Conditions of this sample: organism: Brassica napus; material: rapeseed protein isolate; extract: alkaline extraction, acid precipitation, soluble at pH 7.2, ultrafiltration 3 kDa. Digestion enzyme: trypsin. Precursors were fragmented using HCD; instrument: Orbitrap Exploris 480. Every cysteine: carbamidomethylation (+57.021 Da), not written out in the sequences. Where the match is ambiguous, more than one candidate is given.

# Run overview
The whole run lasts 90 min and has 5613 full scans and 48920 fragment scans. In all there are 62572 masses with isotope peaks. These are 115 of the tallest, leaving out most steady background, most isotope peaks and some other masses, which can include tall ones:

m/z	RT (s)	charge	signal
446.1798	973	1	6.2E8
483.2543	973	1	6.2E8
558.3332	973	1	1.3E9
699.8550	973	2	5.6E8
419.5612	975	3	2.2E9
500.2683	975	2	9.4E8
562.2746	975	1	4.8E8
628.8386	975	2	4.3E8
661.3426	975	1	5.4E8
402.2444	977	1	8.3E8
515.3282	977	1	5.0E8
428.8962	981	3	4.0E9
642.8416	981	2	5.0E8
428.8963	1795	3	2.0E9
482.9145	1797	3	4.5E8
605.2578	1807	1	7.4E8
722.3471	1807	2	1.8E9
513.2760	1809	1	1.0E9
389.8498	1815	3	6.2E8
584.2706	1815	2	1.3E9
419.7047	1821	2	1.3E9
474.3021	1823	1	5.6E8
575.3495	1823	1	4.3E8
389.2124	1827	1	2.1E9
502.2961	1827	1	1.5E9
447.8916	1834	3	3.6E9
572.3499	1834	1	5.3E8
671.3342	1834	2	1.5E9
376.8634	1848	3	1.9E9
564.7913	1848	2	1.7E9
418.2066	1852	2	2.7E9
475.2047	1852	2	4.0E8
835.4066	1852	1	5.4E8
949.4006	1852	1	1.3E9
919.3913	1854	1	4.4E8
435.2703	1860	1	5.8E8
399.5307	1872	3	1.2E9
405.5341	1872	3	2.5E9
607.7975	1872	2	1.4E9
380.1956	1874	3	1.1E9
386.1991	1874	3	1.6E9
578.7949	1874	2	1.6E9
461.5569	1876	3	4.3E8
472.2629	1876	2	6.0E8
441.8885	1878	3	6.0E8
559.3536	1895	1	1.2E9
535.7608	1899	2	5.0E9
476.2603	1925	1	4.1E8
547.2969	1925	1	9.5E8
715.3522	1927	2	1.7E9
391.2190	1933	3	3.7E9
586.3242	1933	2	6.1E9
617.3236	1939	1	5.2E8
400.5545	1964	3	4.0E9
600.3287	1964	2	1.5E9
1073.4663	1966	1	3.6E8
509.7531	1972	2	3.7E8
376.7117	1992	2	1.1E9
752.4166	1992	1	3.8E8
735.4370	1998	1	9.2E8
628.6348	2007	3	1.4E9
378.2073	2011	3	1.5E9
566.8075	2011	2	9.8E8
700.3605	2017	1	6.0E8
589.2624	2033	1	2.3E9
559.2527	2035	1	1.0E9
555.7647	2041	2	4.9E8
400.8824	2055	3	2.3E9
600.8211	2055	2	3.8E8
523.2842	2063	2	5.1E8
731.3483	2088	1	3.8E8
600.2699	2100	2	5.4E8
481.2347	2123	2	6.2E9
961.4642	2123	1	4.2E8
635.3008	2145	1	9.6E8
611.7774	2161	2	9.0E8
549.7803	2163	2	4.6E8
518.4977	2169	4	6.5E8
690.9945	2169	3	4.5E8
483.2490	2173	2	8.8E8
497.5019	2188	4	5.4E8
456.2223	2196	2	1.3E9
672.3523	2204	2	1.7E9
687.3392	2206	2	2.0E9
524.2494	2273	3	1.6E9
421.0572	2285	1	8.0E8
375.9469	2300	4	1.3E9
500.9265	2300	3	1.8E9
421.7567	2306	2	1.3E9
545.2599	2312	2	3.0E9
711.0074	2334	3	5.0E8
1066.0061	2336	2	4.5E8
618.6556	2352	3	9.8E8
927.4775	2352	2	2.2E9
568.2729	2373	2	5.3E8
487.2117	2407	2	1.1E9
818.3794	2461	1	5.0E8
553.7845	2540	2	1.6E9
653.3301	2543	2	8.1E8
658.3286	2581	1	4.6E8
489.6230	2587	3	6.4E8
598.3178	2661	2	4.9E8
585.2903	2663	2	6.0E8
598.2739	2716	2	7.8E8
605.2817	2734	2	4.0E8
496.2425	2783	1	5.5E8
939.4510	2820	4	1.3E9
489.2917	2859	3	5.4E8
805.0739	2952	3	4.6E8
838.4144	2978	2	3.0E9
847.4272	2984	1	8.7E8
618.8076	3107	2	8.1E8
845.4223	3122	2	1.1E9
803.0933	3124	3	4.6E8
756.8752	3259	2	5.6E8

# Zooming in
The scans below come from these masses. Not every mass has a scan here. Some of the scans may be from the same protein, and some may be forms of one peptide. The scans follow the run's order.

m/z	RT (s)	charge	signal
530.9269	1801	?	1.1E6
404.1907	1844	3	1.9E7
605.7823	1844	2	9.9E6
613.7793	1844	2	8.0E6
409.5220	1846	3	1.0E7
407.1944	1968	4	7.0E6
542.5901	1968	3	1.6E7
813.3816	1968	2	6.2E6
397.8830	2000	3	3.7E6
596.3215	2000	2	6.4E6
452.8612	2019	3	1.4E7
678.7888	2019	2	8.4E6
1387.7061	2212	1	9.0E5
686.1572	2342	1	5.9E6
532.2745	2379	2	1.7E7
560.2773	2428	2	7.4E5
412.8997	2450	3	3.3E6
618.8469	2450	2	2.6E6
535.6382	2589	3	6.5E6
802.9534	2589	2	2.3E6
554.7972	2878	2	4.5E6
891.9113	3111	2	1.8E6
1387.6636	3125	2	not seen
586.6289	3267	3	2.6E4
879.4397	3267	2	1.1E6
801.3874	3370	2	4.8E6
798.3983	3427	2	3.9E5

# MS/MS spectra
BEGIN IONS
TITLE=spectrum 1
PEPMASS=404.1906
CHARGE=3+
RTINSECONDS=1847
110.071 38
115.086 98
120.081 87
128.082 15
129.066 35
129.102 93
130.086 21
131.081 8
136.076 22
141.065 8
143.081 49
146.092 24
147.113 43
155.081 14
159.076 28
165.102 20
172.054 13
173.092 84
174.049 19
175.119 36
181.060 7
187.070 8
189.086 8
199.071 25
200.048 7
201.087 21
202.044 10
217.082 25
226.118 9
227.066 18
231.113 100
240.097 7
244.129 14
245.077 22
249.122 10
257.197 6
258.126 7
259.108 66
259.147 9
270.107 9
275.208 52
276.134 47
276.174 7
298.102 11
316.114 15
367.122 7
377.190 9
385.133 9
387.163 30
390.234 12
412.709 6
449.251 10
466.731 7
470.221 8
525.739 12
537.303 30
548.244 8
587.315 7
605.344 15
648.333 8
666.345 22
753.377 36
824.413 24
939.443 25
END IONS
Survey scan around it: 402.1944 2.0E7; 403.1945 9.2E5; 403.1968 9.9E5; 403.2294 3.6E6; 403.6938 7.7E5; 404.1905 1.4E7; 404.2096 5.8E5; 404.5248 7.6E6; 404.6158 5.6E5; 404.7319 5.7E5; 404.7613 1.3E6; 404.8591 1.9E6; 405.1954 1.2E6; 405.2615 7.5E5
Candidates, best first:
  AAEDASEFDKK, probability 0.99
Protein: a variant or close relative of Protein disulfide-isomerase (HID58_081513, A0ABQ7Y7Y7)
Peak assignments: 115.086 a(2), 120.081 imm(F), 129.102 y(1)-H2O, 130.086 y(1)-NH3, 143.081 b(2), 147.113 y(1), 244.129 a(3), 257.197 y(2)-H2O, 275.208 y(2), 298.102 int. AED-H2O, 316.114 int. AED, 377.190 y(6)(2+), 390.234 y(3), 412.709 y(7)(2+), 470.221 y(8)(2+), 525.739 y(9)-H2O(2+), 537.303 y(4), 648.333 y(5)-H2O, 666.345 y(5), 753.377 y(6), 824.413 y(7), 939.443 y(8)

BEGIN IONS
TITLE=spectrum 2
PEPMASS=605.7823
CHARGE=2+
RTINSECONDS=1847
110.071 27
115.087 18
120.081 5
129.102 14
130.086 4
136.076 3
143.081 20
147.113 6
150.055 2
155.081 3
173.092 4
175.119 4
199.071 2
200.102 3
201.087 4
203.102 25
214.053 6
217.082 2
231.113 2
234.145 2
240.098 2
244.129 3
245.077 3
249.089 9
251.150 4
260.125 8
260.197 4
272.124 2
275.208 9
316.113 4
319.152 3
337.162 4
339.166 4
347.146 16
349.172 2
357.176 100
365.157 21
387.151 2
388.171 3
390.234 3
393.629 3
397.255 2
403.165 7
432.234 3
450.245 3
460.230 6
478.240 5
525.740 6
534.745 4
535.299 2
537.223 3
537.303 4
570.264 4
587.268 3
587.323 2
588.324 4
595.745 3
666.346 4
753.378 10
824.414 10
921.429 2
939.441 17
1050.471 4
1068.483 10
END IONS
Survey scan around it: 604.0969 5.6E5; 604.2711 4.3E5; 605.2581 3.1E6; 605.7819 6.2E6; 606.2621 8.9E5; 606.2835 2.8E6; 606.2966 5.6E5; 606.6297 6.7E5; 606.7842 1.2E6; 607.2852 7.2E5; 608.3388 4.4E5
The same neutral mass as scan 1, in a different charge state and at about the same time. Recurring here: scan 1's y(1), y(2), y(3), y(4), y(5), y(6), y(7) and y(8).
Candidates, best first:
  AAEDASEFDKK, probability 0.99
Protein: a variant or close relative of Protein disulfide-isomerase (HID58_081513, A0ABQ7Y7Y7)
Peak assignments: 115.087 a(2), 120.081 imm(F), 129.102 y(1)-H2O, 130.086 y(1)-NH3, 143.081 b(2), 147.113 y(1), 244.129 a(3), 272.124 b(3), 275.208 y(2), 316.113 int. AED, 387.151 b(4), 390.234 y(3), 525.740 y(9)-H2O(2+), 534.745 y(9)(2+), 537.303 y(4), 570.264 y(10)(2+), 666.346 y(5), 753.378 y(6), 824.414 y(7), 921.429 y(8)-H2O, 939.441 y(8), 1050.471 y(9)-H2O, 1068.483 y(9)

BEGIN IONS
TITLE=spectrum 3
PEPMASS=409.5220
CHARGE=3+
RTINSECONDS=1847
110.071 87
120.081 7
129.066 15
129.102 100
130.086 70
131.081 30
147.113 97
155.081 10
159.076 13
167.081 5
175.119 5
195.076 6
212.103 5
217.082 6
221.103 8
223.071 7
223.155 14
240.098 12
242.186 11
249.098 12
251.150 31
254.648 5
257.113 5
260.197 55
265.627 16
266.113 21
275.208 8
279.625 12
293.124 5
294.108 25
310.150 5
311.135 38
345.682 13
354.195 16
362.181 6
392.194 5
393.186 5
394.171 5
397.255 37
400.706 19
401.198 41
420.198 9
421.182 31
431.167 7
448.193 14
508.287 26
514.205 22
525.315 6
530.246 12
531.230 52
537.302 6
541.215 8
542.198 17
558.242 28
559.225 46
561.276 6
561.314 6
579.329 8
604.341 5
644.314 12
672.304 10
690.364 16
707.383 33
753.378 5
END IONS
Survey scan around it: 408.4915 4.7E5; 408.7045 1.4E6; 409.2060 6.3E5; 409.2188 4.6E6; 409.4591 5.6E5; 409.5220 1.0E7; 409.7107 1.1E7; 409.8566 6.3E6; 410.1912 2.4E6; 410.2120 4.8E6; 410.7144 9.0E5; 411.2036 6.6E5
Candidates, best first:
  SAEDASEFDKK, probability 0.99
Protein: Protein disulfide-isomerase (HID58_081513, A0ABQ7Y7Y7)
Peak assignments: 120.081 imm(F), 129.102 y(1)-H2O, 130.086 y(1)-NH3, 131.081 a(2), 147.113 y(1), 159.076 b(2), 275.208 y(2), 537.302 y(4), 753.378 y(6)

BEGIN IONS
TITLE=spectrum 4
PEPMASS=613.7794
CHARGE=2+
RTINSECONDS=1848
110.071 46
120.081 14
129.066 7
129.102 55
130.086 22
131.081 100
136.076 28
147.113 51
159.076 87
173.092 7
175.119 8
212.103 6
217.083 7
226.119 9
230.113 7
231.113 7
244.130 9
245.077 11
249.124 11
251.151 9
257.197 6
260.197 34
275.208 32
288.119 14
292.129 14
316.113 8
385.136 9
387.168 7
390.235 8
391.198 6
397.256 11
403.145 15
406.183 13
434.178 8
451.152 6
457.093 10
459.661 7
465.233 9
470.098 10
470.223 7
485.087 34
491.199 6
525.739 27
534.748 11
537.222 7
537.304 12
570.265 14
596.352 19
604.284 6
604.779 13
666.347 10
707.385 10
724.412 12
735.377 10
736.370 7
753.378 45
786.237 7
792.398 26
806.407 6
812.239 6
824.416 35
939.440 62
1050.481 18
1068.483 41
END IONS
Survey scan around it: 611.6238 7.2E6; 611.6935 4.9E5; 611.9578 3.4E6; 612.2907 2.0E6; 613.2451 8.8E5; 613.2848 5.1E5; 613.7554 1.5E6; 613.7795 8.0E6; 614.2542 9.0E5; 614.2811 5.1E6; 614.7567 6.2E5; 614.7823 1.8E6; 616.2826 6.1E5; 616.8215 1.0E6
Same neutral mass as scan 3, at another charge and at about the same time. Shared peaks include scan 3's b(2), y(1), y(2), y(4) and y(6).
Candidates, best first:
  SAEDASEFDKK, probability 0.99
Protein: Protein disulfide-isomerase (HID58_081513, A0ABQ7Y7Y7)
Peak assignments: 120.081 imm(F), 129.102 y(1)-H2O, 130.086 y(1)-NH3, 131.081 a(2), 147.113 y(1), 159.076 b(2), 217.083 int. SE, 244.130 int. DK, 245.077 int. ED, 257.197 y(2)-H2O, 275.208 y(2), 288.119 b(3), 316.113 int. AED, 385.136 b(4)-H2O, 390.235 y(3), 391.198 int. FDK, 403.145 b(4), 470.223 y(8)(2+), 525.739 y(9)-H2O(2+), 534.748 y(9)(2+), 537.304 y(4), 570.265 y(10)(2+), 604.779 prec-H2O(2+), 666.347 y(5), 753.378 y(6), 806.407 y(7)-H2O, 824.416 y(7), 939.440 y(8), 1050.481 y(9)-H2O, 1068.483 y(9)

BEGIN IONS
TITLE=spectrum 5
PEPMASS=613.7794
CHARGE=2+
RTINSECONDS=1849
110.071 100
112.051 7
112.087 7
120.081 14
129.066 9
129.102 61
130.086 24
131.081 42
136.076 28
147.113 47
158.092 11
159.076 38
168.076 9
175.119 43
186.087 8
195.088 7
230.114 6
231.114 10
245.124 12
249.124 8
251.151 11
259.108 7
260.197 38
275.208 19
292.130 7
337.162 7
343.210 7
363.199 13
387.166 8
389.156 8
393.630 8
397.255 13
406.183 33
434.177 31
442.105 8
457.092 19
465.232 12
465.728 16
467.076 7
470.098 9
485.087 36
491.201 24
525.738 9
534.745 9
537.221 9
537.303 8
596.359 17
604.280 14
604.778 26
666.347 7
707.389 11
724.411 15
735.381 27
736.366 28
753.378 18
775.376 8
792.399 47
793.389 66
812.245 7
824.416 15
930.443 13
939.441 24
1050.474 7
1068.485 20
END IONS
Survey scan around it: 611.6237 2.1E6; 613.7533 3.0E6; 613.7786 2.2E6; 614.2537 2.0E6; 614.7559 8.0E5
Same precursor as scan 4 and at about the same time. Shared peaks include that scan's y(2), y(4), y(5), y(6), y(7), y(8), y(9) and y(9)(2+).
Candidates, best first:
  SAEDASEFDKK, probability 0.99
Protein: Protein disulfide-isomerase (HID58_081513, A0ABQ7Y7Y7)
Peak assignments: 120.081 imm(F), 129.102 y(1)-H2O, 130.086 y(1)-NH3, 131.081 a(2), 147.113 y(1), 159.076 b(2), 275.208 y(2), 525.738 y(9)-H2O(2+), 534.745 y(9)(2+), 537.303 y(4), 604.778 prec-H2O(2+), 666.347 y(5), 753.378 y(6), 824.416 y(7), 939.441 y(8), 1050.474 y(9)-H2O, 1068.485 y(9)

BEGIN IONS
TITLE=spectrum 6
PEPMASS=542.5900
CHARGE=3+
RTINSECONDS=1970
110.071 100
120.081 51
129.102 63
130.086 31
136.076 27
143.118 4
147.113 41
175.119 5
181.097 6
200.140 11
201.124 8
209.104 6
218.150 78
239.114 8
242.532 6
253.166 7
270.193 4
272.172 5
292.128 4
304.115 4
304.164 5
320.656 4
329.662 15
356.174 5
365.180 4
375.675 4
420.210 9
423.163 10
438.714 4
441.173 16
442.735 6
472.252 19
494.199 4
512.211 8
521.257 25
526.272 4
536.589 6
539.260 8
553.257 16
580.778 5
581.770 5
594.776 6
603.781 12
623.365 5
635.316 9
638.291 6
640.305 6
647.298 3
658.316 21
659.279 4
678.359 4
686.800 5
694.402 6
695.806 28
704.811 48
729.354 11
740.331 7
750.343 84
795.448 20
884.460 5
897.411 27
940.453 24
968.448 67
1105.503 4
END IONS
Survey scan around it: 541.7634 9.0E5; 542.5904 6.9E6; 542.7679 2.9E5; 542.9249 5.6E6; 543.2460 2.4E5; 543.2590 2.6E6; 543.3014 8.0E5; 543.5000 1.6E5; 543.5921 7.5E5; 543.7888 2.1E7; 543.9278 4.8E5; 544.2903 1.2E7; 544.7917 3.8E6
Candidates, best first:
  LRSDYDFAHTSDAK, probability 0.99
Protein: Protein disulfide-isomerase (HID58_081513, A0ABQ7Y7Y7)
Peak assignments: 110.071 imm(H), 120.081 imm(F), 129.102 y(1)-H2O, 130.086 y(1)-NH3, 136.076 imm(Y), 147.113 y(1), 200.140 y(2)-H2O, 201.124 y(2)-NH3, 209.104 int. AH, 218.150 y(2), 239.114 int. HT, 253.166 b(2)-NH3, 270.193 b(2), 304.115 int. TSD, 320.656 y(6)-H2O(2+), 329.662 y(6)(2+), 356.174 y(7)-H2O(2+), 365.180 y(7)(2+), 375.675 b(6)(2+), 420.210 y(4), 438.714 y(8)(2+), 441.173 int. HTSD, 472.252 b(4), 521.257 y(5), 536.589 prec-H2O(3+), 553.257 b(9)(2+), 594.776 b(10)-H2O(2+), 603.781 b(10)(2+), 635.316 b(5), 638.291 b(11)-H2O(2+), 640.305 y(6)-H2O, 647.298 b(11)(2+), 658.316 y(6), 695.806 b(12)-H2O(2+), 704.811 b(12)(2+), 729.354 y(7), 740.331 b(13)(2+), 750.343 b(6), 897.411 b(7), 940.453 a(8), 968.448 b(8), 1105.503 b(9)

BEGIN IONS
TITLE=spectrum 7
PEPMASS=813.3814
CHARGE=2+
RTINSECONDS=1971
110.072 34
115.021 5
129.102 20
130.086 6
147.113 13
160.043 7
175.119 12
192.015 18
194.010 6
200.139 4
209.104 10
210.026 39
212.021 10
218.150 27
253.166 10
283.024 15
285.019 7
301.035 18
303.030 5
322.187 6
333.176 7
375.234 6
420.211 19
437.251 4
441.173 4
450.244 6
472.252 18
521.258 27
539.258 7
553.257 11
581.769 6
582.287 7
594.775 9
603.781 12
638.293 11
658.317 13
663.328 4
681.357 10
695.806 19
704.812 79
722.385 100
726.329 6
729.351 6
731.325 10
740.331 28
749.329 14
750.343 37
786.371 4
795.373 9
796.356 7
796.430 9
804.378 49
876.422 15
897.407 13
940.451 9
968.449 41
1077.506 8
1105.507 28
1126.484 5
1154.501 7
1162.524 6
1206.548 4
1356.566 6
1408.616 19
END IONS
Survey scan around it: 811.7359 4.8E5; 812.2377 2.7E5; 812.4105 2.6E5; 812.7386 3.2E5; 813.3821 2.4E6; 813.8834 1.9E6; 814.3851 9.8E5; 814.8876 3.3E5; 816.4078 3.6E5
Same neutral mass as scan 6, at another charge and at about the same time. Recurring here: scan 6's b(12)(2+), b(13)(2+), y(1), y(2), y(4), y(5), y(6) and y(7).
Candidates, best first:
  LRSDYDFAHTSDAK, probability 0.99
Protein: Protein disulfide-isomerase (HID58_081513, A0ABQ7Y7Y7)
Peak assignments: 110.072 imm(H), 129.102 y(1)-H2O, 130.086 y(1)-NH3, 147.113 y(1), 200.139 y(2)-H2O, 209.104 int. AH, 218.150 y(2), 253.166 b(2)-NH3, 333.176 y(3), 420.211 y(4), 441.173 int. HTSD, 472.252 b(4), 521.258 y(5), 553.257 b(9)(2+), 594.775 b(10)-H2O(2+), 603.781 b(10)(2+), 638.293 b(11)-H2O(2+), 658.317 y(6), 695.806 b(12)-H2O(2+), 704.812 b(12)(2+), 729.351 y(7), 731.325 b(13)-H2O(2+), 740.331 b(13)(2+), 750.343 b(6), 804.378 prec-H2O(2+), 876.422 y(8), 897.407 b(7), 940.451 a(8), 968.449 b(8), 1077.506 a(9), 1105.507 b(9), 1206.548 b(10), 1356.566 y(12), 1408.616 b(12)

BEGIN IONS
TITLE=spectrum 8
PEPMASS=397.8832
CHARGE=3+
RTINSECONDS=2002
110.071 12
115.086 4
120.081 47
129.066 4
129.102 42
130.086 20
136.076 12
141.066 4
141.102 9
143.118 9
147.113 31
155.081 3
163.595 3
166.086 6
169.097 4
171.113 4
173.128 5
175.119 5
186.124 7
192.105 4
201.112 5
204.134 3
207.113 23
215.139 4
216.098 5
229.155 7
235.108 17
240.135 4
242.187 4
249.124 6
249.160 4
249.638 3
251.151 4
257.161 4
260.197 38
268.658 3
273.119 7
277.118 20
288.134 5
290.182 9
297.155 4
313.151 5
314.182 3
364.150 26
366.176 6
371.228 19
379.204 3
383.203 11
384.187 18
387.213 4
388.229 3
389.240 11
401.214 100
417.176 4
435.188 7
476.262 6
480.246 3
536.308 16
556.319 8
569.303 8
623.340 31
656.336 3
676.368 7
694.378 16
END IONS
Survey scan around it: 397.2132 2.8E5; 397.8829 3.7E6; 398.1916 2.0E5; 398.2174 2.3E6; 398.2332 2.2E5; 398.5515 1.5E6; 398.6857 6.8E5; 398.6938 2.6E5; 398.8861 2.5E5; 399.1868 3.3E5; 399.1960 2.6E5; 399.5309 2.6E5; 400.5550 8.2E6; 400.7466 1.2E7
Candidates, best first:
  KQSGPASFEIK, probability 0.98
Protein: Protein disulfide-isomerase (HID58_081513, A0ABQ7Y7Y7)
Peak assignments: 120.081 b(2)-H2O(2+), 129.102 y(1)-H2O, 130.086 y(1)-NH3, 141.102 int. PA-CO, 147.113 y(1), 155.081 int. GP, 163.595 b(3)-H2O(2+), 169.097 int. PA, 192.105 b(4)-H2O(2+), 201.112 b(4)(2+), 207.113 int. SF-CO, 216.098 int. QS, 235.108 int. SF, 240.135 b(2)-NH3, 242.187 y(2)-H2O, 249.124 int. FE-CO, 249.638 b(5)(2+), 257.161 b(2), 260.197 y(2), 268.658 y(4)(2+), 273.119 int. QSG, 277.118 int. FE, 313.151 int. SGPA, 364.150 int. SFE, 371.228 y(3)-H2O, 383.203 b(4)-H2O, 384.187 b(4)-NH3, 387.213 y(7)-H2O(2+), 389.240 y(3), 401.214 b(4), 435.188 int. ASFE, 536.308 y(4), 569.303 b(6), 623.340 y(5), 656.336 b(7), 676.368 y(6)-H2O, 694.378 y(6)

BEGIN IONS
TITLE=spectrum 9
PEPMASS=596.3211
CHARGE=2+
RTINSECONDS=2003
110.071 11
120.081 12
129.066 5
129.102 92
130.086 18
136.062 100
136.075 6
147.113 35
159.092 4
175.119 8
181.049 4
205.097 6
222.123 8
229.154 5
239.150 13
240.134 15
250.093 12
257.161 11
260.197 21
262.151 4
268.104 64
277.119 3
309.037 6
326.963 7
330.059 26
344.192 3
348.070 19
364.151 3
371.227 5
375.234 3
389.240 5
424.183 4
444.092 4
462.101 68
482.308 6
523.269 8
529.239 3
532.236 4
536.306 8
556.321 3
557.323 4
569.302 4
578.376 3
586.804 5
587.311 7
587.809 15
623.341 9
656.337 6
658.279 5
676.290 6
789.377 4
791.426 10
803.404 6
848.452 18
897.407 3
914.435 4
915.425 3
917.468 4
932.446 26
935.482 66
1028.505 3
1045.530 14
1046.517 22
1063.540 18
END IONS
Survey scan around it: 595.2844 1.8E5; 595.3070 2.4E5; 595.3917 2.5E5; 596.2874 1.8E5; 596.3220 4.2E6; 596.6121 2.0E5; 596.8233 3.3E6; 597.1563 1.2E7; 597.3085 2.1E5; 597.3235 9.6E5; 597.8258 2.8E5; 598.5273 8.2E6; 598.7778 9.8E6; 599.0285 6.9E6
Same neutral mass as scan 8, at another charge and at about the same time. The peaks in common include scan 8's b(2), b(6), b(7), y(1), y(2), y(3), y(4) and y(5).
Candidates, best first:
  KQSGPASFEIK, probability 0.99
Protein: Protein disulfide-isomerase (HID58_081513, A0ABQ7Y7Y7)
Peak assignments: 120.081 imm(F), 129.102 y(1)-H2O, 130.086 y(1)-NH3, 147.113 y(1), 239.150 b(2)-H2O, 240.134 b(2)-NH3, 257.161 b(2), 260.197 y(2), 277.119 int. FE, 344.192 b(3), 364.151 int. SFE, 371.227 y(3)-H2O, 389.240 y(3), 523.269 b(10)(2+), 532.236 int. PASFE, 536.306 y(4), 569.302 b(6), 587.311 prec-H2O(2+), 587.809 prec-NH3(2+), 623.341 y(5), 656.337 b(7), 791.426 y(7), 803.404 b(8), 848.452 y(8), 914.435 b(9)-H2O, 915.425 b(9)-NH3, 917.468 y(9)-H2O, 932.446 b(9), 935.482 y(9), 1028.505 b(10)-NH3, 1045.530 b(10), 1046.517 y(10)-NH3, 1063.540 y(10)

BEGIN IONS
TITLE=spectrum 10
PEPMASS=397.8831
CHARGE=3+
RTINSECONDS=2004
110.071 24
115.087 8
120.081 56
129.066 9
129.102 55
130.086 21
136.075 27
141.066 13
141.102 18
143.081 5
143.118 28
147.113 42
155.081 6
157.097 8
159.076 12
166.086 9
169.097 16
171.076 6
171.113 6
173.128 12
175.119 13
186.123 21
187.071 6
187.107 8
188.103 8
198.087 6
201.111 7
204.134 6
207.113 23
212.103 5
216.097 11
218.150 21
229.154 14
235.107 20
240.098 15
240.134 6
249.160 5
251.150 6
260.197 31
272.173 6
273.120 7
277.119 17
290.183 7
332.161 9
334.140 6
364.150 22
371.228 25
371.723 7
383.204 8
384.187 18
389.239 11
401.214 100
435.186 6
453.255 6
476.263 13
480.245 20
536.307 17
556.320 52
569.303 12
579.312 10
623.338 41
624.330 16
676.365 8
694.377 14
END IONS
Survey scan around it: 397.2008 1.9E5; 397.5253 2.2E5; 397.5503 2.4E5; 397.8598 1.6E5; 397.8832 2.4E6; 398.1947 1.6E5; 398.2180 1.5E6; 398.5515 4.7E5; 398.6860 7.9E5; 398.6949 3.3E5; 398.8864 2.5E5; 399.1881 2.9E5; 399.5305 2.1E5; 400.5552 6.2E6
The same neutral mass as scan 9, in a different charge state and at about the same time. The peaks in common include scan 9's b(6), y(1), y(2), y(3), y(4) and y(5).
Candidates, best first:
  KQSGPASFEIK, probability 0.99
Protein: Protein disulfide-isomerase (HID58_081513, A0ABQ7Y7Y7)
Peak assignments: 120.081 b(2)-H2O(2+), 129.102 y(1)-H2O, 130.086 y(1)-NH3, 147.113 y(1), 201.111 b(4)(2+), 240.134 b(2)-NH3, 260.197 y(2), 273.120 int. QSG, 364.150 int. SFE, 371.228 y(3)-H2O, 383.204 b(4)-H2O, 384.187 b(4)-NH3, 389.239 y(3), 401.214 b(4), 435.186 int. ASFE, 536.307 y(4), 569.303 b(6), 623.338 y(5), 676.365 y(6)-H2O, 694.377 y(6)

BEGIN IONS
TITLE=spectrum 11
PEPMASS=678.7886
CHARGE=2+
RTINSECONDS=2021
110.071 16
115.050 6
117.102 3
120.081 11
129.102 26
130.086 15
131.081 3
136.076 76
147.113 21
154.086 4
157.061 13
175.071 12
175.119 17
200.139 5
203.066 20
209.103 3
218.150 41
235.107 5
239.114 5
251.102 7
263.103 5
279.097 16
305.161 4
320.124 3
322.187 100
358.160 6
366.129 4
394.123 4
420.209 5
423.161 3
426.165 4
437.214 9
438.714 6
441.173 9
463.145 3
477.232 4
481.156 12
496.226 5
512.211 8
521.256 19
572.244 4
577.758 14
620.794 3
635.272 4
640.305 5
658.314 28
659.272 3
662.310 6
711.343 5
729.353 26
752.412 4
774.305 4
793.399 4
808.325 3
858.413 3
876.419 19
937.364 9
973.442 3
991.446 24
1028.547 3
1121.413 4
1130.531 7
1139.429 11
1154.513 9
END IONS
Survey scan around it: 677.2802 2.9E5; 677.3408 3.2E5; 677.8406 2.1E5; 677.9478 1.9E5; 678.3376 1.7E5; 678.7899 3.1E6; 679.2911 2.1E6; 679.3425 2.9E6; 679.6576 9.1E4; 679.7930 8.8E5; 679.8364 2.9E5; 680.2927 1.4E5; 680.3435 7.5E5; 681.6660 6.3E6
Against scan 6, this peptide measures about 269.19 Da lighter. Recurring here: scan 6's y(1), y(2), y(4), y(5), y(6), y(7) and y(8)(2+). Shifted by that mass: that scan's b(4) to 203.066 (b(2) here), b(5) to 366.129 (b(3) here), b(6) to 481.156 (b(4) here).
Candidates, best first:
  SDYDFAHTSDAK, probability 0.99
Protein: Protein disulfide-isomerase (HID58_081513, A0ABQ7Y7Y7)
Peak assignments: 110.071 imm(H), 120.081 imm(F), 129.102 y(1)-H2O, 130.086 y(1)-NH3, 136.076 imm(Y), 147.113 y(1), 175.071 a(2), 200.139 y(2)-H2O, 203.066 b(2), 209.103 int. AH, 218.150 y(2), 235.107 int. DF-CO, 239.114 int. HT, 251.102 int. DY-CO, 263.103 int. DF, 279.097 int. DY, 366.129 b(3), 394.123 int. DYD, 420.209 y(4), 426.165 int. YDF, 438.714 y(8)(2+), 441.173 int. HTSD, 463.145 b(4)-H2O, 481.156 b(4), 496.226 y(9)(2+), 521.256 y(5), 577.758 y(10)(2+), 635.272 y(11)(2+), 640.305 y(6)-H2O, 658.314 y(6), 711.343 y(7)-H2O, 729.353 y(7), 858.413 y(8)-H2O, 876.419 y(8), 937.364 b(8), 973.442 y(9)-H2O, 991.446 y(9), 1121.413 b(10)-H2O, 1139.429 b(10), 1154.513 y(10)

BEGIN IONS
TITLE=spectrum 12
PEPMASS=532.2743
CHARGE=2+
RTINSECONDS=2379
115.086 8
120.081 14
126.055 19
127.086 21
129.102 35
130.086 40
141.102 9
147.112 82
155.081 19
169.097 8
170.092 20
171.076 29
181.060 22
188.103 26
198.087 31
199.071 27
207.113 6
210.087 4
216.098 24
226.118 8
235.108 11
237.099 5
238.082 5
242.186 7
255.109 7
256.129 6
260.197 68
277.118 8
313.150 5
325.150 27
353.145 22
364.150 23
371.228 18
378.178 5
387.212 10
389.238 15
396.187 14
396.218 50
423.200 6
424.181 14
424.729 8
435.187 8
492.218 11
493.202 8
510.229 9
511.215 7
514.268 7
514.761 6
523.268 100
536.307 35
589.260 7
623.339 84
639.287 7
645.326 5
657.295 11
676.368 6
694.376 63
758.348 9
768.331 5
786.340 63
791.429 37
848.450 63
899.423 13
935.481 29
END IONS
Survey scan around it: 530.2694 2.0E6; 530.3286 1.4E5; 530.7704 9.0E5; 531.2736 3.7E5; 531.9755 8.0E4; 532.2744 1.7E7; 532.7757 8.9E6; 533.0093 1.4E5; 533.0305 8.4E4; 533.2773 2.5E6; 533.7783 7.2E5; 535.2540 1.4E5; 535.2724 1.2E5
Relative to scan 10, the neutral mass is about 128.09 Da lighter. Recurring here: that scan's y(1), y(2), y(3), y(4), y(5) and y(6).
Candidates, best first:
  QSGPASFEIK, probability 0.99
Protein: Protein disulfide-isomerase (HID58_081513, A0ABQ7Y7Y7)
Peak assignments: 120.081 imm(F), 127.086 int. GP-CO, 129.102 y(1)-H2O, 130.086 y(1)-NH3, 141.102 int. PA-CO, 147.112 y(1), 155.081 int. GP, 169.097 int. PA, 188.103 a(2), 198.087 b(2)-H2O, 199.071 b(2)-NH3, 207.113 int. SF-CO, 216.098 b(2), 226.118 int. GPA, 235.108 int. SF, 242.186 y(2)-H2O, 255.109 b(3)-H2O, 256.129 int. PAS, 260.197 y(2), 277.118 int. FE, 313.150 int. SGPA, 353.145 b(4)-NH3, 364.150 int. SFE, 371.228 y(3)-H2O, 387.212 y(7)-H2O(2+), 389.238 y(3), 396.218 y(7)(2+), 423.200 b(5)-H2O, 424.181 b(5)-NH3, 424.729 y(8)(2+), 435.187 int. ASFE, 510.229 b(6)-H2O, 511.215 b(6)-NH3, 523.268 prec-H2O(2+), 536.307 y(4), 623.339 y(5), 645.326 int. PASFEI, 657.295 b(7)-H2O, 676.368 y(6)-H2O, 694.376 y(6), 786.340 b(8)-H2O, 791.429 y(7), 848.450 y(8), 899.423 b(9)-H2O, 935.481 y(9)

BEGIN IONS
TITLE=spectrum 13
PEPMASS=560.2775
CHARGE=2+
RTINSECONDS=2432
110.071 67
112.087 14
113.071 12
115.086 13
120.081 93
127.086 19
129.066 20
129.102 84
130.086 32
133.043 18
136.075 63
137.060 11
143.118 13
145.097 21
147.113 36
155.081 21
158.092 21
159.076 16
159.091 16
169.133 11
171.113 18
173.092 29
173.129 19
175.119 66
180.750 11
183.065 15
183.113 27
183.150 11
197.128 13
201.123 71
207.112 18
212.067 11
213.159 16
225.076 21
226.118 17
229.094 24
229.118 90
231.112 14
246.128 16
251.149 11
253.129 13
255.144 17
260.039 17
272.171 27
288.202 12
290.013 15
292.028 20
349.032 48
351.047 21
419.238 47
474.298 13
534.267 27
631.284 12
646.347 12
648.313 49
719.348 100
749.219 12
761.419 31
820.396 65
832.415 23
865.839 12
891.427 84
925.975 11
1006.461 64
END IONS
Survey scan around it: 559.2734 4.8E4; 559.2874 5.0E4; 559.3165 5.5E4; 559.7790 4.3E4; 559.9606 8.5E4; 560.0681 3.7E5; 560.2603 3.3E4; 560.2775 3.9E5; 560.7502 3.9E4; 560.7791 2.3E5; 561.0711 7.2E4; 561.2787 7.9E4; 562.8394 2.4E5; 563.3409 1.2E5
Candidates, best first:
  LDATANDFPR, probability 0.99
Protein: a variant or close relative of Protein disulfide-isomerase (HID58_081513, A0ABQ7Y7Y7)
Peak assignments: 112.087 imm(R-NH3), 120.081 imm(F), 145.097 int. AT-CO, 155.081 int. AT-H2O, 158.092 y(1)-NH3, 173.092 int. AT, 175.119 y(1), 201.123 a(2), 229.118 b(2), 255.144 y(2)-NH3, 272.171 y(2), 419.238 y(3), 534.267 y(4), 631.284 y(5)-NH3, 648.313 y(5), 719.348 y(6), 820.396 y(7), 891.427 y(8), 1006.461 y(9)

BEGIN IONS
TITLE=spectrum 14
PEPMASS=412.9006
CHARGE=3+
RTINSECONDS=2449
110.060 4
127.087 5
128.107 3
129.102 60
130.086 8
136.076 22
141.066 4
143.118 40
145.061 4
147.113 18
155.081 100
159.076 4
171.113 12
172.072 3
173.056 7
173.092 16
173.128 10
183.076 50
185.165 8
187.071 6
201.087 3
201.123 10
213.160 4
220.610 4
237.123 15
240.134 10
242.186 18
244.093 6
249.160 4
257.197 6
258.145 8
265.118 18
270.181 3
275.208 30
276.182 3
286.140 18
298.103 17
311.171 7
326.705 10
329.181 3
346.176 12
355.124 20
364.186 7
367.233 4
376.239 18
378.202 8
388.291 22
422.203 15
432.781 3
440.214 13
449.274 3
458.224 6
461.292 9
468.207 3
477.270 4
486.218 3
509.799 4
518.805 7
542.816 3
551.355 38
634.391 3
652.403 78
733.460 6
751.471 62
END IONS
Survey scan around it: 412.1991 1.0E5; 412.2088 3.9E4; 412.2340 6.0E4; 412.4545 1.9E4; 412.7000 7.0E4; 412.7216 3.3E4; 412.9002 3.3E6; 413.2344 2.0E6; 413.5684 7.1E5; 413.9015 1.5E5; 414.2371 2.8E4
Candidates, best first:
  EADGIVTYLKK, probability 0.99
Protein: Protein disulfide-isomerase (HID58_081513, A0ABQ7Y7Y7)
Peak assignments: 129.102 y(1)-H2O, 130.086 y(1)-NH3, 136.076 imm(Y), 143.118 int. GI-CO, 145.061 int. DG-CO, 147.113 y(1), 159.076 int. AD-CO, 171.113 int. GI, 173.056 int. DG, 173.092 a(2), 173.128 int. VT-CO, 183.076 b(2)-H2O, 185.165 int. IV-CO, 187.071 int. AD, 201.087 b(2), 201.123 int. VT, 213.160 int. IV, 237.123 int. TY-CO, 242.186 int. LK, 244.093 int. ADG, 257.197 y(2)-H2O, 265.118 int. TY, 270.181 int. GIV, 275.208 y(2), 276.182 y(4)(2+), 286.140 int. DGI, 298.103 b(3)-H2O, 326.705 y(5)(2+), 346.176 int. VTY-H2O, 355.124 b(4)-H2O, 364.186 int. VTY, 367.233 y(6)-H2O(2+), 376.239 y(6)(2+), 378.202 int. TYL, 388.291 y(3), 432.781 y(7)(2+), 458.224 a(5), 461.292 y(8)(2+), 468.207 b(5)-H2O, 477.270 int. IVTY, 486.218 b(5), 509.799 y(9)-H2O(2+), 518.805 y(9)(2+), 551.355 y(4), 634.391 y(5)-H2O, 652.403 y(5), 733.460 y(6)-H2O, 751.471 y(6)

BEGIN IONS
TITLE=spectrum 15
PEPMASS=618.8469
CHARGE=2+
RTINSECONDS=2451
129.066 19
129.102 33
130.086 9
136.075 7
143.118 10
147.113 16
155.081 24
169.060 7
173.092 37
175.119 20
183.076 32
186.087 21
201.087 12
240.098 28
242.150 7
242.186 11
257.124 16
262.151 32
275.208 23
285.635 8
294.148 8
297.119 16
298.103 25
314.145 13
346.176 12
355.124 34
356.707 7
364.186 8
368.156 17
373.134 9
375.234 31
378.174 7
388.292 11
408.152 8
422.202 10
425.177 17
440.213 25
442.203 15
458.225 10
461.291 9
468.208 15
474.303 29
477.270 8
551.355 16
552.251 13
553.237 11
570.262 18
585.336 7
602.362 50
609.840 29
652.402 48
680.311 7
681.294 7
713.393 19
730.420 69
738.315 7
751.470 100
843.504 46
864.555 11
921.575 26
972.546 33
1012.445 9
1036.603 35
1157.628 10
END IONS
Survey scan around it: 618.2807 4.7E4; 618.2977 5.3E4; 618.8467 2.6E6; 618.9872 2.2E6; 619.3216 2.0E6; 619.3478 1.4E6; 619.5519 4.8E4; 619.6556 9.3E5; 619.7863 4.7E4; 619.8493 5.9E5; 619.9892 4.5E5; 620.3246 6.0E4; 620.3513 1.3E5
The same neutral mass as scan 14, at another charge and at about the same time. Shared peaks include scan 14's b(2), y(1), y(2), y(3), y(4), y(5), y(6) and y(8)(2+).
Candidates, best first:
  EADGIVTYLKK, probability 0.99
Protein: Protein disulfide-isomerase (HID58_081513, A0ABQ7Y7Y7)
Peak assignments: 129.102 y(1)-H2O, 130.086 y(1)-NH3, 136.075 imm(Y), 147.113 y(1), 173.092 a(2), 183.076 b(2)-H2O, 201.087 b(2), 275.208 y(2), 298.103 b(3)-H2O, 346.176 int. VTY-H2O, 355.124 b(4)-H2O, 364.186 int. VTY, 373.134 b(4), 388.292 y(3), 461.291 y(8)(2+), 468.208 b(5)-H2O, 477.270 int. IVTY, 551.355 y(4), 609.840 prec-H2O(2+), 652.402 y(5), 751.470 y(6), 864.555 y(7), 921.575 y(8), 1036.603 y(9)

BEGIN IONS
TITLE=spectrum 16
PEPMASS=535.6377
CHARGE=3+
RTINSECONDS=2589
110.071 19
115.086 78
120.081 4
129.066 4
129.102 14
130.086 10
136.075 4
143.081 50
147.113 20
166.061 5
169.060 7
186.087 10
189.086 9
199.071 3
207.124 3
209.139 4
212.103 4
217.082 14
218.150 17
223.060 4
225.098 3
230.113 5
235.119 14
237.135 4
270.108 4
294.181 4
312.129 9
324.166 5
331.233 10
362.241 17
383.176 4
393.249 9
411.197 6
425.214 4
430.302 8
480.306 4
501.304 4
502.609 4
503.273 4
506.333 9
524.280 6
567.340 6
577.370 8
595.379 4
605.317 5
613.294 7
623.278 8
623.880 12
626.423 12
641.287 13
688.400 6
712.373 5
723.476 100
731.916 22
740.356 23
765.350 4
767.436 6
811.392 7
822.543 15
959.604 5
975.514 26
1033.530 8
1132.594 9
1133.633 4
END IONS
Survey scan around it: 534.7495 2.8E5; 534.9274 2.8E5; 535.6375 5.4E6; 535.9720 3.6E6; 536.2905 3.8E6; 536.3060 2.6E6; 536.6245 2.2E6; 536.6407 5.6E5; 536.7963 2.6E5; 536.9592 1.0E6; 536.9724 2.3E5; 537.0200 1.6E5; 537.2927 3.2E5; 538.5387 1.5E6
Candidates, best first:
  AASELSSHVPPVVLAK, probability 0.99
Protein: Protein disulfide-isomerase (HID58_081513, A0ABQ7Y7Y7)
Peak assignments: 110.071 imm(H), 115.086 a(2), 129.102 y(1)-H2O, 130.086 y(1)-NH3, 143.081 b(2), 147.113 y(1), 189.086 int. SE-CO, 199.071 int. SE-H2O, 209.139 int. HV-CO, 212.103 b(3)-H2O, 217.082 int. SE, 218.150 y(2), 225.098 int. SH, 230.113 b(3), 237.135 int. HV, 294.181 int. VPP, 312.129 int. SSH, 324.166 int. SHV, 331.233 y(3), 362.241 y(7)(2+), 383.176 b(8)-H2O(2+), 393.249 int. VPPV, 411.197 int. SSHV, 425.214 int. LSSH, 430.302 y(4), 480.306 y(9)(2+), 506.333 int. PPVVL, 567.340 y(11)(2+), 577.370 int. PPVVLA, 623.880 y(12)(2+), 626.423 y(6), 688.400 y(13)(2+), 723.476 y(7), 731.916 y(14)(2+), 765.350 b(8)-H2O, 767.436 y(15)(2+), 822.543 y(8), 959.604 y(9)

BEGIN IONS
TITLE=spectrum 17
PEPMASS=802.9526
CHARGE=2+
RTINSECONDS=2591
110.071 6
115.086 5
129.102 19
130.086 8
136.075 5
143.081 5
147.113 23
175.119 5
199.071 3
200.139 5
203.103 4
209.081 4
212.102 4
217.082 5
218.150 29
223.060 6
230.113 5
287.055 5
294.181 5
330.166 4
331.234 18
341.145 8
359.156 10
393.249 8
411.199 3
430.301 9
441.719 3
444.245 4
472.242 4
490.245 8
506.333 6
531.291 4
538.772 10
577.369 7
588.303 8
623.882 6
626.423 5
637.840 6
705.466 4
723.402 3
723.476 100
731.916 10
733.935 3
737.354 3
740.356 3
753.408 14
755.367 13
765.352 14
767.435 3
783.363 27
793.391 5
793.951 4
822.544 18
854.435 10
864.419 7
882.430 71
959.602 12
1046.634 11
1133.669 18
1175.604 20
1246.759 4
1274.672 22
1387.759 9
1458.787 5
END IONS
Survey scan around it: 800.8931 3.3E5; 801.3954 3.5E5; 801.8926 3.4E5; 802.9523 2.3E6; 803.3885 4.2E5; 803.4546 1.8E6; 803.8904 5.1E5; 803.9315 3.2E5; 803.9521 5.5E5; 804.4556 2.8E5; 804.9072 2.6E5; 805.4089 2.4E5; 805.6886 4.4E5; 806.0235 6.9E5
Same neutral mass as scan 16, in a different charge state and at about the same time. Shared peaks include scan 16's y(4), y(6), y(7), y(8), y(9), y(12)(2+), y(14)(2+) and y(15)(2+).
Candidates, best first:
  AASELSSHVPPVVLAK, probability 0.99
Protein: Protein disulfide-isomerase (HID58_081513, A0ABQ7Y7Y7)
Peak assignments: 110.071 imm(H), 115.086 a(2), 129.102 y(1)-H2O, 130.086 y(1)-NH3, 143.081 b(2), 147.113 y(1), 199.071 int. SE-H2O, 200.139 y(2)-H2O, 212.102 b(3)-H2O, 217.082 int. SE, 218.150 y(2), 230.113 b(3), 294.181 int. VPP, 330.166 int. SEL, 331.234 y(3), 341.145 b(4)-H2O, 359.156 b(4), 393.249 int. VPPV, 411.199 int. SSHV, 430.301 y(4), 441.719 b(9)(2+), 444.245 a(5), 472.242 b(5), 490.245 b(10)(2+), 506.333 int. PPVVL, 538.772 b(11)(2+), 577.369 int. PPVVLA, 588.303 b(12)(2+), 623.882 y(12)(2+), 626.423 y(6), 637.840 b(13)(2+), 723.402 y(14)-NH3(2+), 723.476 y(7), 731.916 y(14)(2+), 755.367 a(8), 765.352 b(8)-H2O, 767.435 y(15)(2+), 783.363 b(8), 793.951 prec-H2O(2+), 822.544 y(8), 854.435 a(9), 864.419 b(9)-H2O, 882.430 b(9), 959.602 y(9), 1046.634 y(10), 1133.669 y(11), 1175.604 b(12), 1246.759 y(12), 1274.672 b(13), 1387.759 b(14), 1458.787 b(15)

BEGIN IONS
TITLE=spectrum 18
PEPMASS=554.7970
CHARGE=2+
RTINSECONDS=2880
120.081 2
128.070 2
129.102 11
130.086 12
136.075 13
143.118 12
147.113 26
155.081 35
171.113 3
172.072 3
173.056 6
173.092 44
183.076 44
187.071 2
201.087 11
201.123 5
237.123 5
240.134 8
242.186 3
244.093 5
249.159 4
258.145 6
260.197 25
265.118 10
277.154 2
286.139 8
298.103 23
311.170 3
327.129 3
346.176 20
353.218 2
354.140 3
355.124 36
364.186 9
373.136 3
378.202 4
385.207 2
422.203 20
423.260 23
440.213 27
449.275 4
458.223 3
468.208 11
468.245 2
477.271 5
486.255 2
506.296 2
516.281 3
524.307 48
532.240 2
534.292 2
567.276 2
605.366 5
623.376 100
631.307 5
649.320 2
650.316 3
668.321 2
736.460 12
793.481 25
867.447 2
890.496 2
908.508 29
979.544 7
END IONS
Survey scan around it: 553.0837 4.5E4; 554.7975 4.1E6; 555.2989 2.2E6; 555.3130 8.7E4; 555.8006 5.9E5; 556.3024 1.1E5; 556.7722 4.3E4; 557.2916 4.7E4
Relative to scan 15, this peptide measures about 128.10 Da lighter. Recurring here: that scan's b(2), b(4) and y(1). Moved by the same mass: that scan's y(3) to 260.197 (y(2) here), y(4) to 423.260 (y(3) here), y(5) to 524.307 (y(4) here), y(6) to 623.376 (y(5) here), y(7) to 736.460 (y(6) here).
Candidates, best first:
  EADGIVTYLK, probability 0.99
Protein: Protein disulfide-isomerase (HID58_081513, A0ABQ7Y7Y7)
Peak assignments: 129.102 y(1)-H2O, 130.086 y(1)-NH3, 136.075 imm(Y), 143.118 int. GI-CO, 147.113 y(1), 171.113 int. GI, 173.056 int. DG, 173.092 a(2), 183.076 b(2)-H2O, 187.071 int. AD, 201.087 b(2), 201.123 int. VT, 237.123 int. TY-CO, 242.186 y(2)-H2O, 244.093 int. ADG, 249.159 int. YL-CO, 260.197 y(2), 265.118 int. TY, 277.154 int. YL, 286.139 int. DGI, 298.103 b(3)-H2O, 346.176 int. VTY-H2O, 355.124 b(4)-H2O, 364.186 int. VTY, 373.136 b(4), 378.202 int. TYL, 385.207 int. DGIV, 423.260 y(3), 468.208 b(5)-H2O, 477.271 int. IVTY, 506.296 y(4)-H2O, 524.307 y(4), 567.276 b(6)-H2O, 605.366 y(5)-H2O, 623.376 y(5), 668.321 b(7)-H2O, 736.460 y(6), 793.481 y(7), 890.496 y(8)-H2O, 908.508 y(8), 979.544 y(9)

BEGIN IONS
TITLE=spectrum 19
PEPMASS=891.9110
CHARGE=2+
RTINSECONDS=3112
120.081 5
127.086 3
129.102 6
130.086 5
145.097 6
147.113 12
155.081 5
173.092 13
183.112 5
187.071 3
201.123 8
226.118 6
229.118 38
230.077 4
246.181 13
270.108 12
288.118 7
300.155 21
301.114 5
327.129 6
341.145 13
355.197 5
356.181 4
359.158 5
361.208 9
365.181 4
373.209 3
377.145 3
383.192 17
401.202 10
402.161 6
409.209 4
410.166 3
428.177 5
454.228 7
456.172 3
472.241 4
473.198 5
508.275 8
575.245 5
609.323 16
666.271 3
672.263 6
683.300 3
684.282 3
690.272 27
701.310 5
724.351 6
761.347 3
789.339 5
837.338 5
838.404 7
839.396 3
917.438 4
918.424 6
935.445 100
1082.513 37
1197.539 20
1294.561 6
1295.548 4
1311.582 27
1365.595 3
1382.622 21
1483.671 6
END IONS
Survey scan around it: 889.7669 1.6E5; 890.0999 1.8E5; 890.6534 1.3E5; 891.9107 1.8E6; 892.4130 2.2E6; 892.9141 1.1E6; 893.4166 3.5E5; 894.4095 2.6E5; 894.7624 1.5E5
Candidates, best first:
  LDATANDFPNDTFDVK, probability 0.99
Protein: a variant or close relative of Protein disulfide-isomerase (HID58_081513, A0ABQ7Y7Y7)
Peak assignments: 120.081 imm(F), 129.102 y(1)-H2O, 130.086 y(1)-NH3, 145.097 int. AT-CO, 147.113 y(1), 155.081 int. AT-H2O, 173.092 int. AT, 187.071 int. DA, 201.123 a(2), 229.118 b(2), 230.077 int. ND, 246.181 y(2), 270.108 int. DAT-H2O, 288.118 int. DAT, 300.155 b(3), 301.114 int. AND, 327.129 int. PND, 359.158 int. DATA, 361.208 y(3), 373.209 a(4), 377.145 int. NDF, 383.192 b(4)-H2O, 401.202 b(4), 402.161 int. TAND, 428.177 int. PNDT, 454.228 b(5)-H2O, 472.241 b(5), 508.275 y(4), 575.245 int. PNDTF, 609.323 y(5), 683.300 b(7)-H2O, 684.282 b(7)-NH3, 690.272 int. PNDTFD, 701.310 b(7), 724.351 y(6), 917.438 y(8)-H2O, 918.424 y(8)-NH3, 935.445 y(8), 1082.513 y(9), 1197.539 y(10), 1294.561 y(11)-NH3, 1311.582 y(11), 1365.595 y(12)-NH3, 1382.622 y(12), 1483.671 y(13)

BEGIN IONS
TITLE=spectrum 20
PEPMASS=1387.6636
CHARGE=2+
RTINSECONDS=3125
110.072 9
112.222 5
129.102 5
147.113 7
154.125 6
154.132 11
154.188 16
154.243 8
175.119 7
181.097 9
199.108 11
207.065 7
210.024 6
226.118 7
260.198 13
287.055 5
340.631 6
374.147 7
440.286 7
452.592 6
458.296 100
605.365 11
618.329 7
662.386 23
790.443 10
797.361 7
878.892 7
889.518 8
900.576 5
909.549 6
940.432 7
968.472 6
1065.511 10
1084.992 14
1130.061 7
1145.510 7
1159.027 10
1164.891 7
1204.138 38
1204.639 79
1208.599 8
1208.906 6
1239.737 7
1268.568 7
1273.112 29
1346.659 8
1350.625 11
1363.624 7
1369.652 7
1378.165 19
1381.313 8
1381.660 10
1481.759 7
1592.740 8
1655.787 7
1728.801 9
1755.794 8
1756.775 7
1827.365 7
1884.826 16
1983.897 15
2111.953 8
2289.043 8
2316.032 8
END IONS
Candidates, best first:
  IDASEETNREFATQYEVQGFPTIK as its M+1 isotope, probability 0.99
Protein: Protein disulfide-isomerase (HID58_081513, A0ABQ7Y7Y7)
Peak assignments: 129.102 y(1)-H2O, 147.113 y(1), 181.097 int. PT-H2O, 199.108 int. PT, 260.198 y(2), 440.286 y(4)-H2O, 458.296 y(4), 605.365 y(5), 662.386 y(6), 790.443 y(7), 889.518 y(8), 1084.992 b(19)(2+), 1145.510 b(10), 1273.112 y(22)(2+), 1363.624 b(12), 1378.165 prec-H2O(2+), 1481.759 y(13), 1592.740 b(14), 1755.794 b(15), 1884.826 b(16), 1983.897 b(17), 2111.953 b(18), 2316.032 b(20)

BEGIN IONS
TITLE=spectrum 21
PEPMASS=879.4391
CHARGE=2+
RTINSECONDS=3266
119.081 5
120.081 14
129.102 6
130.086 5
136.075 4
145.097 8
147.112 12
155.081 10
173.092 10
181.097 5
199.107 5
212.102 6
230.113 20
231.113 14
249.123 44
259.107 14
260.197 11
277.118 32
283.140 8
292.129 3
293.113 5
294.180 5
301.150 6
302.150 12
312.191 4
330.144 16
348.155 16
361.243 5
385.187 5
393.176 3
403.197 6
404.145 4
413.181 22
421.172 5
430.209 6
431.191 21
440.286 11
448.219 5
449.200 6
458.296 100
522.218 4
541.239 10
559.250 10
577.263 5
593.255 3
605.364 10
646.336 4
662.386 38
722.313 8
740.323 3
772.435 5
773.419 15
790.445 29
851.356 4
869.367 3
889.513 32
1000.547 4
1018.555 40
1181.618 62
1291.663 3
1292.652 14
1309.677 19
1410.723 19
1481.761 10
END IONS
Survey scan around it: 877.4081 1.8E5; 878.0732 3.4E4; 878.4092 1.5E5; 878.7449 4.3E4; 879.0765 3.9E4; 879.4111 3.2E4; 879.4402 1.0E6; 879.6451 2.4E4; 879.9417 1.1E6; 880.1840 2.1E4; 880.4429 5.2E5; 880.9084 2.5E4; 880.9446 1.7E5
Candidates, best first:
  EFATQYEVQGFPTIK, probability 0.99
Protein: Protein disulfide-isomerase (HID58_081513, A0ABQ7Y7Y7)
Peak assignments: 120.081 imm(F), 129.102 y(1)-H2O, 130.086 y(1)-NH3, 136.075 imm(Y), 145.097 int. AT-CO, 147.112 y(1), 155.081 int. AT-H2O, 173.092 int. AT, 181.097 int. PT-H2O, 199.107 int. PT, 212.102 int. TQ-H2O, 230.113 int. TQ, 249.123 a(2), 259.107 b(2)-H2O, 260.197 y(2), 277.118 b(2), 283.140 int. ATQ-H2O, 292.129 int. QY, 293.113 int. YE, 294.180 int. PTI-H2O, 301.150 int. ATQ, 302.150 int. GFP, 312.191 int. PTI, 330.144 b(3)-H2O, 348.155 b(3), 361.243 y(3), 393.176 int. TQY, 403.197 int. GFPT, 421.172 int. QYE, 430.209 int. QGFP, 431.191 b(4)-H2O, 440.286 y(4)-H2O, 448.219 int. FATQ, 449.200 b(4), 458.296 y(4), 522.218 int. TQYE, 559.250 b(5)-H2O, 577.263 b(5), 605.364 y(5), 646.336 y(11)-H2O(2+), 662.386 y(6), 722.313 b(6)-H2O, 740.323 b(6), 772.435 y(7)-H2O, 773.419 y(7)-NH3, 790.445 y(7), 851.356 b(7)-H2O, 869.367 b(7), 889.513 y(8), 1000.547 y(9)-H2O, 1018.555 y(9), 1181.618 y(10), 1291.663 y(11)-H2O, 1292.652 y(11)-NH3, 1309.677 y(11), 1410.723 y(12), 1481.761 y(13)

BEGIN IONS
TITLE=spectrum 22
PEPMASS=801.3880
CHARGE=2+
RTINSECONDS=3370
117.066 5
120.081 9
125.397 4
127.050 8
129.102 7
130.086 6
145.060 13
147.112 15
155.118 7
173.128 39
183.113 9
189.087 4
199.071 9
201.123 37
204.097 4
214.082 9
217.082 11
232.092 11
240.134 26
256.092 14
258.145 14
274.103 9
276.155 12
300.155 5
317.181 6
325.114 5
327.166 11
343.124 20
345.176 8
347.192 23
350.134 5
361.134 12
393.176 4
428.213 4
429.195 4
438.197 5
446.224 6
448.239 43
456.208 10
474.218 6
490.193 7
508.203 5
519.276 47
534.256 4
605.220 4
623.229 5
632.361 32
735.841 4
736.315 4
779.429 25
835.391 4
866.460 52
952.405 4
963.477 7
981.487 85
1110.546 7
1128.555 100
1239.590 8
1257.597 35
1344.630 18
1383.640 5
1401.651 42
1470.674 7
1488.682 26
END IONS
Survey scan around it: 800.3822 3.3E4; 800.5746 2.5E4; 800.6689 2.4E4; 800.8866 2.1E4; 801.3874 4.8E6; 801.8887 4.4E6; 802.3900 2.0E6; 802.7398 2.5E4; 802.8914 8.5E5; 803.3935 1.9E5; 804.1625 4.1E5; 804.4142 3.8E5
Candidates, best first:
  LSGSEFDSFLATAEK, probability 0.99
Protein: Protein disulfide-isomerase (HID58_081513, A0ABQ7Y7Y7)
Peak assignments: 117.066 int. SG-CO, 120.081 imm(F), 127.050 int. SG-H2O, 129.102 y(1)-H2O, 130.086 y(1)-NH3, 145.060 int. SG, 147.112 y(1), 173.128 a(2), 183.113 b(2)-H2O, 189.087 int. SE-CO, 199.071 int. SE-H2O, 201.123 b(2), 214.082 int. SGS-H2O, 217.082 int. SE, 232.092 int. SGS, 240.134 b(3)-H2O, 256.092 int. GSE-H2O, 258.145 b(3), 274.103 int. GSE, 276.155 y(2), 317.181 a(4), 327.166 b(4)-H2O, 345.176 b(4), 347.192 y(3), 350.134 int. FDS, 361.134 int. SGSE, 446.224 a(5), 448.239 y(4), 456.208 b(5)-H2O, 474.218 b(5), 519.276 y(5), 632.361 y(6), 735.841 y(14)-H2O(2+), 736.315 b(7), 779.429 y(7), 866.460 y(8), 952.405 b(9)-H2O, 963.477 y(9)-H2O, 981.487 y(9), 1110.546 y(10)-H2O, 1128.555 y(10), 1239.590 y(11)-H2O, 1257.597 y(11), 1344.630 y(12), 1383.640 y(13)-H2O, 1401.651 y(13), 1470.674 y(14)-H2O, 1488.682 y(14)

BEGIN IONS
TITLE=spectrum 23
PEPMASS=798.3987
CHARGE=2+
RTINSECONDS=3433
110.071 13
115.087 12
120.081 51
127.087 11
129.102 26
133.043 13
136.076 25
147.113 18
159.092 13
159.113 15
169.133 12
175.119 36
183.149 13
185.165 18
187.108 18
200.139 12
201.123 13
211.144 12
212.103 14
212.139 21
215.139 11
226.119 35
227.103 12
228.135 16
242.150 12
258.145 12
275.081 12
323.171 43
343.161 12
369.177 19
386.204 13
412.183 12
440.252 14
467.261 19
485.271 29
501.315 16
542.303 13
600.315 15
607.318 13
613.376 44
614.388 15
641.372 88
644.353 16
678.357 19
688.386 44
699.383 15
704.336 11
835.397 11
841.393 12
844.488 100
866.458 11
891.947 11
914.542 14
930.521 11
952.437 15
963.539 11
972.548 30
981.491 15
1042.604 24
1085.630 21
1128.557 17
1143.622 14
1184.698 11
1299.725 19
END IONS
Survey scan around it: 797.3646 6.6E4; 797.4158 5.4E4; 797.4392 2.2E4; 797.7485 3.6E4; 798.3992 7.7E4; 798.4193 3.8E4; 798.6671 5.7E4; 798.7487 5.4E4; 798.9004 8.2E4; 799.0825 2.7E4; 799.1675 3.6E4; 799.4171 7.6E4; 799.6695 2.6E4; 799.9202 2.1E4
Candidates, best first:
  LAGPEFDSFLATAEK, probability 0.90
Protein: a variant or close relative of Protein disulfide-isomerase (HID58_081513, A0ABQ7Y7Y7)
Peak assignments: 120.081 imm(F), 129.102 y(1)-H2O, 147.113 y(1), 242.150 b(3), 258.145 y(2)-H2O, 866.458 y(8), 981.491 y(9), 1128.557 y(10)

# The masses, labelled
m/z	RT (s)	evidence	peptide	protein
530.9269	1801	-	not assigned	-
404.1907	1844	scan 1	AAEDASEFDKK	a variant or close relative of Protein disulfide-isomerase (A0ABQ7Y7Y7)
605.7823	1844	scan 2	AAEDASEFDKK	a variant or close relative of Protein disulfide-isomerase (A0ABQ7Y7Y7)
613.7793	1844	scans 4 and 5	SAEDASEFDKK	Protein disulfide-isomerase (A0ABQ7Y7Y7)
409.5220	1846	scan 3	SAEDASEFDKK	Protein disulfide-isomerase (A0ABQ7Y7Y7)
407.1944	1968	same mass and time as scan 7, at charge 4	LRSDYDFAHTSDAK	Protein disulfide-isomerase (A0ABQ7Y7Y7)
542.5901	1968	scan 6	LRSDYDFAHTSDAK	Protein disulfide-isomerase (A0ABQ7Y7Y7)
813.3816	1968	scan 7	LRSDYDFAHTSDAK	Protein disulfide-isomerase (A0ABQ7Y7Y7)
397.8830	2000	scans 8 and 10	KQSGPASFEIK	Protein disulfide-isomerase (A0ABQ7Y7Y7)
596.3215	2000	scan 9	KQSGPASFEIK	Protein disulfide-isomerase (A0ABQ7Y7Y7)
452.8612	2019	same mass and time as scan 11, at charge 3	SDYDFAHTSDAK	Protein disulfide-isomerase (A0ABQ7Y7Y7)
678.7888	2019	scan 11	SDYDFAHTSDAK	Protein disulfide-isomerase (A0ABQ7Y7Y7)
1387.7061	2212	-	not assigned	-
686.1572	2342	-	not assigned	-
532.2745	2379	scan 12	QSGPASFEIK	Protein disulfide-isomerase (A0ABQ7Y7Y7)
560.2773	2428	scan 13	LDATANDFPR	a variant or close relative of Protein disulfide-isomerase (A0ABQ7Y7Y7)
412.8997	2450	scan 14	EADGIVTYLKK	Protein disulfide-isomerase (A0ABQ7Y7Y7)
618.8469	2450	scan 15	EADGIVTYLKK	Protein disulfide-isomerase (A0ABQ7Y7Y7)
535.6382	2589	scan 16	AASELSSHVPPVVLAK	Protein disulfide-isomerase (A0ABQ7Y7Y7)
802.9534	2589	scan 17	AASELSSHVPPVVLAK	Protein disulfide-isomerase (A0ABQ7Y7Y7)
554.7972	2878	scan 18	EADGIVTYLK	Protein disulfide-isomerase (A0ABQ7Y7Y7)
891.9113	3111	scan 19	LDATANDFPNDTFDVK	a variant or close relative of Protein disulfide-isomerase (A0ABQ7Y7Y7)
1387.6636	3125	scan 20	IDASEETNREFATQYEVQGFPTIK as its M+1 isotope	Protein disulfide-isomerase (A0ABQ7Y7Y7)
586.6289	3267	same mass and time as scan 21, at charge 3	EFATQYEVQGFPTIK	Protein disulfide-isomerase (A0ABQ7Y7Y7)
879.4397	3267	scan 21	EFATQYEVQGFPTIK	Protein disulfide-isomerase (A0ABQ7Y7Y7)
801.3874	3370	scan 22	LSGSEFDSFLATAEK	Protein disulfide-isomerase (A0ABQ7Y7Y7)
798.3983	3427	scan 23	LAGPEFDSFLATAEK	a variant or close relative of Protein disulfide-isomerase (A0ABQ7Y7Y7)

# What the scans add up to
- Scans 1, 2, 3, 4, 5, 6, 7, 8, 9, 10, 11, 12, 13, 14, 15, 16, 17, 18, 19, 20, 21, 22 and 23: 15 peptides of Protein disulfide-isomerase (HID58_081513, A0ABQ7Y7Y7) or of its close relatives.